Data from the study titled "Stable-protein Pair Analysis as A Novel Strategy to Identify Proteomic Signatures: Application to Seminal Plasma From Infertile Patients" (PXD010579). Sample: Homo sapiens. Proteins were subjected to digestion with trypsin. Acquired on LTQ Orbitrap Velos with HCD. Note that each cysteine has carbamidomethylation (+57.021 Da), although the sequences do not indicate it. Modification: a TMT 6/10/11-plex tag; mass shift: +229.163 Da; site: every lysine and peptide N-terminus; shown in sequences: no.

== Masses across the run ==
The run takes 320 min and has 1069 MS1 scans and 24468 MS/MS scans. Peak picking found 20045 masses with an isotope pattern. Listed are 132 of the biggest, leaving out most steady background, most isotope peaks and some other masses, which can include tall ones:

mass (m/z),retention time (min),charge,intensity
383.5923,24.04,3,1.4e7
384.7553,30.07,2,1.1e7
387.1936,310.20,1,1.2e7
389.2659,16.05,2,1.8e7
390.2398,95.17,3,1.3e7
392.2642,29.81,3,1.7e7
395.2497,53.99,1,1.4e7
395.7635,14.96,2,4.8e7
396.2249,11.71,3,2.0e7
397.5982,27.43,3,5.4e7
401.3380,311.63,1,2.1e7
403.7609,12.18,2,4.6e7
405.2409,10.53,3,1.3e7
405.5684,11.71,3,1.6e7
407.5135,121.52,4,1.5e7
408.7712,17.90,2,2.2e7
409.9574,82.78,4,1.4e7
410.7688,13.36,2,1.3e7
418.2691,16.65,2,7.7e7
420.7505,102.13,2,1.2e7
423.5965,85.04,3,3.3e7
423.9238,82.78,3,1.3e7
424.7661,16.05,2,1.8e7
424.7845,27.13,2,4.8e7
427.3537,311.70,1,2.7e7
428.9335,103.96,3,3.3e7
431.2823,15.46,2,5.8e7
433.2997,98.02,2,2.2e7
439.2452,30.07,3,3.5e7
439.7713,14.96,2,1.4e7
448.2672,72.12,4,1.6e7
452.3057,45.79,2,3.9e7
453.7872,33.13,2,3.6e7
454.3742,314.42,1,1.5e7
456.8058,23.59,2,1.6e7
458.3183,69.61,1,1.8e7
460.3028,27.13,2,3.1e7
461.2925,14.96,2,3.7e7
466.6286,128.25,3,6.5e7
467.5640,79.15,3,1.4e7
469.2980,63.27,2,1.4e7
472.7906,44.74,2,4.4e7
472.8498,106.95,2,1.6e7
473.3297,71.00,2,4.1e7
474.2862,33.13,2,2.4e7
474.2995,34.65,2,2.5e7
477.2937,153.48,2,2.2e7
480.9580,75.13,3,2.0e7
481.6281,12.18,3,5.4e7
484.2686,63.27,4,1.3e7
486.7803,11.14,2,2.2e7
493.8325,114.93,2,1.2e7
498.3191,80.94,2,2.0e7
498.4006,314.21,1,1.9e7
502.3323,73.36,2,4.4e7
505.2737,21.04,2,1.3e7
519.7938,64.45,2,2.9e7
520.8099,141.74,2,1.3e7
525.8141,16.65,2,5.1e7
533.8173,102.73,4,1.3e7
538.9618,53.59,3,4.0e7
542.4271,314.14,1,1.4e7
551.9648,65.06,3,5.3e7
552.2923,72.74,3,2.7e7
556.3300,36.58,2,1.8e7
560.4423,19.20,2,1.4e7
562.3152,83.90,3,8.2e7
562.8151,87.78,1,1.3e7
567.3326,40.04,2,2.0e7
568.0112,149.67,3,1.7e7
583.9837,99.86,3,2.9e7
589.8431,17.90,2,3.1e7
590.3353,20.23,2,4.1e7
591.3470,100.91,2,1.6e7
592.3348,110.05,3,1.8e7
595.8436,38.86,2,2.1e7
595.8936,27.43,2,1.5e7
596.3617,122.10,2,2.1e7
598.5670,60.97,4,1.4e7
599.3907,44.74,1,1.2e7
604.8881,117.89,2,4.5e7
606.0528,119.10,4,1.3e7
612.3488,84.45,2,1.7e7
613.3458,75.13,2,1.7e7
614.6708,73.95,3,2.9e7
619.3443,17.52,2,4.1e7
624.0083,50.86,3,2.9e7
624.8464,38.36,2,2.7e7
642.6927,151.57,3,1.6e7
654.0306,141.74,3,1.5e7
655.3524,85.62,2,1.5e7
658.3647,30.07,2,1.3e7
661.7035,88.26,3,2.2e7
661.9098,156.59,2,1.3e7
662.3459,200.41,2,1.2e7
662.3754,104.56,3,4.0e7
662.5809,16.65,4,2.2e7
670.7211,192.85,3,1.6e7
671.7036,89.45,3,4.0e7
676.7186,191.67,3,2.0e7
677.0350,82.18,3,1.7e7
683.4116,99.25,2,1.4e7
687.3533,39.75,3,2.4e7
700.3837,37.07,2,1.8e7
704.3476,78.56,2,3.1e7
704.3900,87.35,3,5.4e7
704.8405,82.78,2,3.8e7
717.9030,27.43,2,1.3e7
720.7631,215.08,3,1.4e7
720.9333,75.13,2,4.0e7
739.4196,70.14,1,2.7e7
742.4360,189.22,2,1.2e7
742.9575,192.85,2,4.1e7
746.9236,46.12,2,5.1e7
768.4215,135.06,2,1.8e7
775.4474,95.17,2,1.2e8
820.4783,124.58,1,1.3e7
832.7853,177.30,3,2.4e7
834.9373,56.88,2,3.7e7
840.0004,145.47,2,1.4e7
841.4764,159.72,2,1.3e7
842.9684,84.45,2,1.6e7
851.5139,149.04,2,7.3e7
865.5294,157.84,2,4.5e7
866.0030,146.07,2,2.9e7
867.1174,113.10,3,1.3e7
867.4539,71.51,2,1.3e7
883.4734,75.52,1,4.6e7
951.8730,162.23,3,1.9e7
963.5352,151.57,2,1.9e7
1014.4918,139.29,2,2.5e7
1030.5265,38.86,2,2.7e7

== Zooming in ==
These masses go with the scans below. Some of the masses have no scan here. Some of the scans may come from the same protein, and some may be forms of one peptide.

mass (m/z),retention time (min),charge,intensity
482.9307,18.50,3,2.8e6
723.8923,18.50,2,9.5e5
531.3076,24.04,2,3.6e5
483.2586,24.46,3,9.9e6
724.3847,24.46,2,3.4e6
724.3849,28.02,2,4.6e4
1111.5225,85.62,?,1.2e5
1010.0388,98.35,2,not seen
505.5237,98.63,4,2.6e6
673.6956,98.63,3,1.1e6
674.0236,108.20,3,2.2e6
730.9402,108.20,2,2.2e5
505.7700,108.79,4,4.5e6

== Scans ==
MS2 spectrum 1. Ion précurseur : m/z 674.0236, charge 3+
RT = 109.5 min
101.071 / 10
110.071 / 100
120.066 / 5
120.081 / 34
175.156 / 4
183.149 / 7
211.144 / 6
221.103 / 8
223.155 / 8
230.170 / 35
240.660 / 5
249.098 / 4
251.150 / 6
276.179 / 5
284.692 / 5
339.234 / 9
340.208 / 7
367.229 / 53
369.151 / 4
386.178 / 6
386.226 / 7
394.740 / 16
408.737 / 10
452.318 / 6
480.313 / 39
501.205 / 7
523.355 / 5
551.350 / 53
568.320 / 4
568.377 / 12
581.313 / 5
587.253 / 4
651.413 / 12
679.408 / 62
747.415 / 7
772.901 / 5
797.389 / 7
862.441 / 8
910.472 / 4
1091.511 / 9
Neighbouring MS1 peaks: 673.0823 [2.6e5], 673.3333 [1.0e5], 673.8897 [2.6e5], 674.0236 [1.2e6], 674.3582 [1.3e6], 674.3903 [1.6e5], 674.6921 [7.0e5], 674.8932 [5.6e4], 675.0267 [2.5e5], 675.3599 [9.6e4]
Proposed sequence: HLAQHLNN[+0.9840]DRNPLFT
How sure: toss-up
Other candidates: HLAQHLN[+0.9840]NDRNPLFT (long shot)
Localization is not certain.
Fragment annotation, taking the likeliest candidate: 110.071 -> immonium H; 679.408 -> b4; 551.350 -> b3; 367.229 -> b1; 480.313 -> b2; 230.170 -> tag ion; 120.081 -> immonium F; 651.413 -> a4; 101.071 -> immonium Q; 408.737 -> b5++; 339.234 -> a1; 1091.511 -> y9; 862.441 -> y7; 223.155 -> HL-CO internal; 183.149 -> PL-CO internal; 501.205 -> NN[+0.9840]DR internal; 340.208 -> b4++; 747.415 -> y6; 211.144 -> PL internal; 386.178 -> DRN internal; 452.318 -> a2; 251.150 -> HL internal; 276.179 -> b3++; 240.660 -> b2++; 120.066 -> y1; 523.355 -> a3

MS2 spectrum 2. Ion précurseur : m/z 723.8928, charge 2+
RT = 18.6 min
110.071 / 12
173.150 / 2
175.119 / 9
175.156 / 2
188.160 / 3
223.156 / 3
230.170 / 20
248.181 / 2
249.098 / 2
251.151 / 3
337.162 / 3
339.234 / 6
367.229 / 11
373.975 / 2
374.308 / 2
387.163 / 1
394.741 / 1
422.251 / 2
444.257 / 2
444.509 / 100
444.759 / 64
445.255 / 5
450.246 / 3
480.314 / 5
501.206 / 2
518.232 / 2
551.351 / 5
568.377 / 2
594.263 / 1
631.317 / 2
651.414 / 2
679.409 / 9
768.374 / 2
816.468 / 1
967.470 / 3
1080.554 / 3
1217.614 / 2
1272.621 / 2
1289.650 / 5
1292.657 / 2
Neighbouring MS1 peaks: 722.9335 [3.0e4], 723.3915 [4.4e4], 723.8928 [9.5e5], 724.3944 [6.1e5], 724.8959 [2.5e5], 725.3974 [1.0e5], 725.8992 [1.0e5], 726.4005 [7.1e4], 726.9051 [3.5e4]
Proposed sequence: HLAQHLNNDR
How sure: near certain
Other candidates: none in contention
Fragment annotation: 230.170 -> tag ion; 110.071 -> immonium H; 367.229 -> b1; 175.119 -> y1; 679.409 -> b4; 339.234 -> a1; 480.314 -> b2; 551.351 -> b3; 337.162 -> AQH internal; 1080.554 -> y9; 450.246 -> LAQH internal; 967.470 -> y8; 631.317 -> y5; 501.206 -> y4-NH3; 651.414 -> a4; 518.232 -> y4; 768.374 -> y6; 387.163 -> y3-NH3; 816.468 -> b5

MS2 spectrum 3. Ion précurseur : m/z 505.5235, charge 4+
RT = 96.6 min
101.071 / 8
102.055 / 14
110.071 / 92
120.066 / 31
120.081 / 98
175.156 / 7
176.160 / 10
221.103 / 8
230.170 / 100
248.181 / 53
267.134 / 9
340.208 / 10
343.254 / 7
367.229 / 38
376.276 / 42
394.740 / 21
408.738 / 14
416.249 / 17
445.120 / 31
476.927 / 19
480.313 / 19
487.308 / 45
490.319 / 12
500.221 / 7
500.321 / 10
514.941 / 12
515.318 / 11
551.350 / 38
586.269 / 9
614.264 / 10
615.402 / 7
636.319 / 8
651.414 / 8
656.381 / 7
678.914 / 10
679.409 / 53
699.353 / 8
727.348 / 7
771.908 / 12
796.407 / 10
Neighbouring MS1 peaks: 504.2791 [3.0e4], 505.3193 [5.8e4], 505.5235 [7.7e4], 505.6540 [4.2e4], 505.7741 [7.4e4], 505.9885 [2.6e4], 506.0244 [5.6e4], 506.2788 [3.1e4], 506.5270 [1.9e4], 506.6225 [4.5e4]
Against scan 2, the neutral mass is about 572.29 Da heavier. Recurring here: that scan's b1, b2, b3 and b4.
Proposed sequence: HLAQHLNNDRNPLFT
How sure: near certain
Other candidates: none in contention
Fragment annotation: 230.170 -> tag ion; 120.081 -> immonium F; 110.071 -> immonium H; 679.409 -> b4; 367.229 -> b1; 551.350 -> b3; 120.066 -> y1; 480.313 -> b2; 476.927 -> b10+++; 408.738 -> b5++; 102.055 -> y1-H2O; 771.908 -> b11++; 514.941 -> b11+++; 340.208 -> b4++; 267.134 -> y2; 651.414 -> a4; 101.071 -> immonium Q; 500.221 -> NNDR internal

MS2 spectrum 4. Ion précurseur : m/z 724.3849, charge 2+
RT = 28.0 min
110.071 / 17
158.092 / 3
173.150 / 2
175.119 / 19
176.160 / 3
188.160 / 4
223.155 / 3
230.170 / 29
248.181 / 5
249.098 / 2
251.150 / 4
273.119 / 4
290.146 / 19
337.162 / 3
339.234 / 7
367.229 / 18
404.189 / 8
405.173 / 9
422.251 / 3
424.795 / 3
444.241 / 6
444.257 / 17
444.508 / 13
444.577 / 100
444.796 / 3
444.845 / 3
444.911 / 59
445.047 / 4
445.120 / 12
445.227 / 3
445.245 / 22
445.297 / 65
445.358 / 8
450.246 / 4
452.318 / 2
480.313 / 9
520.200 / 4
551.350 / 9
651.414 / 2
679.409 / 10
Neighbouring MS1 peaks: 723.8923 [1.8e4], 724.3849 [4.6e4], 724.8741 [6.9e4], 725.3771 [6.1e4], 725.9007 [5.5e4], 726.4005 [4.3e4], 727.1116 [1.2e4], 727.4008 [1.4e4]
Relative to scan 2, this peptide measures about 0.98 Da heavier. Shared peaks include that scan's b1, b2, b3, b4 and y1.
Proposed sequence: HLAQHLNN[+0.9840]DR
How sure: likely
Other candidates: HLAQHLN[+0.9840]NDR (long shot)
Localization is not certain.
Fragment annotation, taking the likeliest candidate: 230.170 -> tag ion; 175.119 -> y1; 290.146 -> y2; 367.229 -> b1; 110.071 -> immonium H; 679.409 -> b4; 480.313 -> b2; 405.173 -> y3; 551.350 -> b3; 339.234 -> a1; 273.119 -> y2-NH3; 450.246 -> LAQH internal; 337.162 -> AQH internal; 158.092 -> y1-NH3; 651.414 -> a4; 452.318 -> a2

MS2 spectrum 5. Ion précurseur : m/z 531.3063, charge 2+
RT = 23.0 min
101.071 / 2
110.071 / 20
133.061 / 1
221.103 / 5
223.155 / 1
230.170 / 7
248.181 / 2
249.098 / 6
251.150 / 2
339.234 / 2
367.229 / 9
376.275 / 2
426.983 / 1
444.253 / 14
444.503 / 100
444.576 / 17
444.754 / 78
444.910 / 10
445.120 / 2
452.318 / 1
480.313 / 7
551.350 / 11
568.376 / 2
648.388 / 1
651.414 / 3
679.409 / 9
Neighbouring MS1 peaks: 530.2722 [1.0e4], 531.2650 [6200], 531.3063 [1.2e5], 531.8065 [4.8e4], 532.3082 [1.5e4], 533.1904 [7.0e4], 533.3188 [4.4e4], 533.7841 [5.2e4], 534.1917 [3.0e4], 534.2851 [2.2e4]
Compared with scan 2, the neutral mass is about 385.17 Da lighter. Recurring here: that scan's b1, b2, b3 and b4. Shifted by that mass: scan 2's y4 to 133.061 (y1 here).
Proposed sequence: HLAQHLN
How sure: likely
Other candidates: none in contention
Fragment annotation: 110.071 -> immonium H; 551.350 -> b3; 679.409 -> b4; 367.229 -> b1; 230.170 -> tag ion; 480.313 -> b2; 651.414 -> a4; 339.234 -> a1; 101.071 -> immonium Q; 452.318 -> a2; 133.061 -> y1

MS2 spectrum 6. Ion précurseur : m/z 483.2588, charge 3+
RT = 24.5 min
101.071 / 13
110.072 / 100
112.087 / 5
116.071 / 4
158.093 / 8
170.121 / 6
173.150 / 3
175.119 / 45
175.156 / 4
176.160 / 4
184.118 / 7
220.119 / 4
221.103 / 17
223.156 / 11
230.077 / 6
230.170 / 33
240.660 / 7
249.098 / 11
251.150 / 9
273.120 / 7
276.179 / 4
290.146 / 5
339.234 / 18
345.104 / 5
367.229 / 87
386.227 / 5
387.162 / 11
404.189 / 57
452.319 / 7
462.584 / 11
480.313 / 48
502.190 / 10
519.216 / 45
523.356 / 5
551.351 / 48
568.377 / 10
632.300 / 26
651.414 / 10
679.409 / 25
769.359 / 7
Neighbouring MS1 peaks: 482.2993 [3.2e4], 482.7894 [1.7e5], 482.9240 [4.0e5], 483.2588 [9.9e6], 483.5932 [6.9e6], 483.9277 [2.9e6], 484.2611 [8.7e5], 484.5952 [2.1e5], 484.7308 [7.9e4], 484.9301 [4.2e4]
Compared with scan 2, the neutral mass is about 0.98 Da heavier. Shared peaks include scan 2's b1, b2, b3, b4 and y1. Shifted by that mass: that scan's y4 to 519.216, y5 to 632.300, y6 to 769.359.
Proposed sequence: HLAQHLN[+0.9840]NDR
How sure: near certain
Other candidates: none in contention
Fragment annotation: 110.072 -> immonium H; 367.229 -> b1; 404.189 -> y3; 480.313 -> b2; 551.351 -> b3; 519.216 -> y4; 175.119 -> y1; 230.170 -> tag ion; 632.300 -> y5; 679.409 -> b4; 339.234 -> a1; 101.071 -> immonium Q; 223.156 -> HL-CO internal; 387.162 -> y3-NH3; 502.190 -> y4-NH3; 651.414 -> a4; 251.150 -> HL internal; 158.093 -> y1-NH3; 273.120 -> y2-NH3; 240.660 -> b2++; 184.118 -> b1++; 769.359 -> y6; 452.319 -> a2; 230.077 -> N[+0.9840]N internal; 112.087 -> immonium R-NH3; 345.104 -> N[+0.9840]ND internal; 523.356 -> a3; 290.146 -> y2; 276.179 -> b3++

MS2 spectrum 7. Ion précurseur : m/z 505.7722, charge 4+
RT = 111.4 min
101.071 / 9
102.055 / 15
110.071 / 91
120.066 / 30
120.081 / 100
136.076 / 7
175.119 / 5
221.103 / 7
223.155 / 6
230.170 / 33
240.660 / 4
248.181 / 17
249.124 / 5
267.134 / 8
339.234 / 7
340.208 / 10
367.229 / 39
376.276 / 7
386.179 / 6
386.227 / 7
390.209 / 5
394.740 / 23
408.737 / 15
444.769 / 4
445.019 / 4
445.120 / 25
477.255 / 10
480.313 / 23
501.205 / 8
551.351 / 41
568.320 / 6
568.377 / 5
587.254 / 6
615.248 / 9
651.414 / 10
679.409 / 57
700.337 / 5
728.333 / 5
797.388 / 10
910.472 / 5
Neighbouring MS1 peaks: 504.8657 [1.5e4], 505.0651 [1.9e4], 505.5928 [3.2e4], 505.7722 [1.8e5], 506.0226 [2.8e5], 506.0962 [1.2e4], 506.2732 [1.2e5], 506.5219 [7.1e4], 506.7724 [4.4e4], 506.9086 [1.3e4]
Proposed sequence: HLAQHLNNDRNPLFT with an M+1 precursor
How sure: toss-up
Other candidates: HLAQHLNNDRN[+0.9840]PLFT (long shot); HLAQHLN[+0.9840]NDRNPLFT (long shot); HLAQHLNN[+0.9840]DRNPLFT (long shot)
Fragment annotation, taking the likeliest candidate: 120.081 -> immonium F; 110.071 -> immonium H; 679.409 -> b4; 551.351 -> b3; 367.229 -> b1; 230.170 -> tag ion; 120.066 -> y1; 480.313 -> b2; 408.737 -> b5++; 102.055 -> y1-H2O; 340.208 -> b4++; 651.414 -> a4; 101.071 -> immonium Q; 267.134 -> y2; 339.234 -> a1; 386.179 -> NDR internal; 249.124 -> y2-H2O; 240.660 -> b2++

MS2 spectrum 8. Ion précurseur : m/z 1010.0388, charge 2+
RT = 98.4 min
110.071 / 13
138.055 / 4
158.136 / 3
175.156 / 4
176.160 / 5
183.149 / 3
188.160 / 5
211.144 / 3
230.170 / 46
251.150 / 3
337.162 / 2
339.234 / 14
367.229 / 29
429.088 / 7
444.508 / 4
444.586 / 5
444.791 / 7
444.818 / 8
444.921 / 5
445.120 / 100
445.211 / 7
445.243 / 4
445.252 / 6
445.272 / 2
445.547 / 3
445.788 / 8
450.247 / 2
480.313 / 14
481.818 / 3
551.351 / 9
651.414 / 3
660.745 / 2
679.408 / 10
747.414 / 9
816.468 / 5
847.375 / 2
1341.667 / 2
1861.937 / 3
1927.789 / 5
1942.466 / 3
The same neutral mass as scan 3, in a different charge state, but 2 min later. The peaks in common include scan 3's b1, b2, b3 and b4.
Proposed sequence: HLAQHLNNDRNPLFT
How sure: very likely
Other candidates: none in contention
Fragment annotation: 230.170 -> tag ion; 367.229 -> b1; 339.234 -> a1; 480.313 -> b2; 110.071 -> immonium H; 679.408 -> b4; 551.351 -> b3; 747.414 -> y6; 816.468 -> b5; 651.414 -> a4; 337.162 -> AQH internal; 450.247 -> LAQH internal

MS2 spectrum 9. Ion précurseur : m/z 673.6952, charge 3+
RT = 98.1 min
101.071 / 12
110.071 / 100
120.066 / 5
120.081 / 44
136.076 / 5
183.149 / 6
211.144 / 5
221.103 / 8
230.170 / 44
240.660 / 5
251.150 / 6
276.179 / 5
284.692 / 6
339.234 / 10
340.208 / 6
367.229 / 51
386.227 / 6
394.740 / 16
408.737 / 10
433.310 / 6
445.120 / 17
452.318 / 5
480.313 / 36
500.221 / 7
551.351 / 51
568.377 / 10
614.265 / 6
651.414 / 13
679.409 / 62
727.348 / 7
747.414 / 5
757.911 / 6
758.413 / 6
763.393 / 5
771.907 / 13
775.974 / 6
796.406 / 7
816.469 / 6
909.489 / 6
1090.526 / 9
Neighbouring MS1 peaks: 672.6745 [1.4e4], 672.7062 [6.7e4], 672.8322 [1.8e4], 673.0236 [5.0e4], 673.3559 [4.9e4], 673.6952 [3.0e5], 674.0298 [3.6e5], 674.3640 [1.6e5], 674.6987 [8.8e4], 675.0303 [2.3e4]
The same neutral mass as scan 8, at another charge and at about the same time. The peaks in common include scan 8's b1, b2, b3, b4, b5 and y6.
Proposed sequence: HLAQHLNNDRNPLFT
How sure: near certain
Other candidates: none in contention
Fragment annotation: 110.071 -> immonium H; 679.409 -> b4; 367.229 -> b1; 551.351 -> b3; 230.170 -> tag ion; 120.081 -> immonium F; 480.313 -> b2; 771.907 -> b11++; 651.414 -> a4; 101.071 -> immonium Q; 339.234 -> a1; 408.737 -> b5++; 1090.526 -> y9; 500.221 -> NNDR internal; 340.208 -> b4++; 816.469 -> b5; 183.149 -> PL-CO internal; 251.150 -> HL internal; 240.660 -> b2++; 747.414 -> y6; 452.318 -> a2; 763.393 -> b11-NH3++; 211.144 -> PL internal; 276.179 -> b3++; 120.066 -> y1

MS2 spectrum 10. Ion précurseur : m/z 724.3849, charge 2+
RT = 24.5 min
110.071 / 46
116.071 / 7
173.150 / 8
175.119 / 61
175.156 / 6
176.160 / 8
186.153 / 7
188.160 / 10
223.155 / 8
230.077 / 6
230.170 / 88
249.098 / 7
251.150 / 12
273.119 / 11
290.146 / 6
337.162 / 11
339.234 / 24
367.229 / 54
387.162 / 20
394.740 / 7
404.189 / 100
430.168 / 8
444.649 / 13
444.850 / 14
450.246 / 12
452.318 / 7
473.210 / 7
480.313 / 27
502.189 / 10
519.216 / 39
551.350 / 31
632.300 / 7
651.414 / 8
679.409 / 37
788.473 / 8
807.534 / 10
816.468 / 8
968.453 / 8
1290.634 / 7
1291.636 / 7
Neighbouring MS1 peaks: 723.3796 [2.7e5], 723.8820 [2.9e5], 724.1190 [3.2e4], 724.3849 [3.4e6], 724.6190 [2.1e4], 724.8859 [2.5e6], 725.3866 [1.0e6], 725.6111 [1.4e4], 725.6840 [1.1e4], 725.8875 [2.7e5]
Same neutral mass as scan 6, in a different charge state and at about the same time. Recurring here: that scan's b2, b3, b4, y1, y2, y3, y4 and y5.
Proposed sequence: HLAQHLN[+0.9840]NDR
How sure: near certain
Other candidates: none in contention
Fragment annotation: 404.189 -> y3; 230.170 -> tag ion; 175.119 -> y1; 367.229 -> b1; 110.071 -> immonium H; 519.216 -> y4; 679.409 -> b4; 551.350 -> b3; 480.313 -> b2; 339.234 -> a1; 387.162 -> y3-NH3; 450.246 -> LAQH internal; 251.150 -> HL internal; 273.119 -> y2-NH3; 337.162 -> AQH internal; 502.189 -> y4-NH3; 816.468 -> b5; 651.414 -> a4; 788.473 -> a5; 223.155 -> HL-CO internal; 968.453 -> y8; 632.300 -> y5; 452.318 -> a2; 290.146 -> y2; 230.077 -> N[+0.9840]N internal

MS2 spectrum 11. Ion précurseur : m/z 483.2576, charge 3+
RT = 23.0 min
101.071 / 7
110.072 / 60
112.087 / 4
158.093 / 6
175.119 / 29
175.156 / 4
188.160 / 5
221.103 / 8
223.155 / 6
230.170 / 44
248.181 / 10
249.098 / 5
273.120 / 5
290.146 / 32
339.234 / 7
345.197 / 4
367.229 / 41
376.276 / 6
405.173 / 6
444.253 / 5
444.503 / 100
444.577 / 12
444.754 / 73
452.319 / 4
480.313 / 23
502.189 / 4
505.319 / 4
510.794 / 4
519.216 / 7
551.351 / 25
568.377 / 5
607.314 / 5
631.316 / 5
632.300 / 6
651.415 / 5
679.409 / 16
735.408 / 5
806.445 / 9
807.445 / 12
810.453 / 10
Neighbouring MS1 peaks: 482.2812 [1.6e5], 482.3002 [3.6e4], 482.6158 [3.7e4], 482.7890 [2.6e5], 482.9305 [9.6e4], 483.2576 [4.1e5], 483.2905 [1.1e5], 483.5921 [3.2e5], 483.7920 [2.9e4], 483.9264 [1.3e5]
Same precursor as scan 6, but 2 min earlier. A modification may sit on another residue here, which would move the fragments between the two sites. Recurring here: scan 6's b1, b2, b3, b4, y1, y2, y4 and y5.
Proposed sequence: HLAQHLNN[+0.9840]DR
How sure: near certain
Other candidates: none in contention
Fragment annotation: 110.072 -> immonium H; 230.170 -> tag ion; 367.229 -> b1; 290.146 -> y2; 175.119 -> y1; 551.351 -> b3; 480.313 -> b2; 679.409 -> b4; 339.234 -> a1; 519.216 -> y4; 101.071 -> immonium Q; 405.173 -> y3; 632.300 -> y5; 158.093 -> y1-NH3; 651.415 -> a4; 273.120 -> y2-NH3; 452.319 -> a2; 502.189 -> y4-NH3; 112.087 -> immonium R-NH3

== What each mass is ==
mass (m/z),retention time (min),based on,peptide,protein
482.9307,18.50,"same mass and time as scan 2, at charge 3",HLAQHLNNDR,SEMG1
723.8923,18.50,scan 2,HLAQHLNNDR,SEMG1
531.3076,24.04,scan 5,HLAQHLN (uncertain),"SEMG1, if the peptide is right"
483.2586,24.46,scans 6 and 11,HLAQHLN[+0.9840]NDR,SEMG1
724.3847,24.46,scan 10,HLAQHLN[+0.9840]NDR,SEMG1
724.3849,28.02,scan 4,HLAQHLNN[+0.9840]DR (site uncertain),SEMG1
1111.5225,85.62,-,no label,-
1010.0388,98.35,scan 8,HLAQHLNNDRNPLFT,SEMG1
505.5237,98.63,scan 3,HLAQHLNNDRNPLFT,SEMG1
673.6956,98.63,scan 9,HLAQHLNNDRNPLFT,SEMG1
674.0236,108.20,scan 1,HLAQHLNN[+0.9840]DRNPLFT (site uncertain),SEMG1
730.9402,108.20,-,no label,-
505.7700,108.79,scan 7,HLAQHLNNDRNPLFT with an M+1 precursor (modification uncertain),SEMG1

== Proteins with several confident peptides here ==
- Scans 1, 2, 3, 4, 6, 7, 8, 9, 10 and 11: 2 peptides of Semenogelin-1 (SEMG1, P04279). These scans cover residues 448-462 of its 462 residues. Scan 5 may belong here too.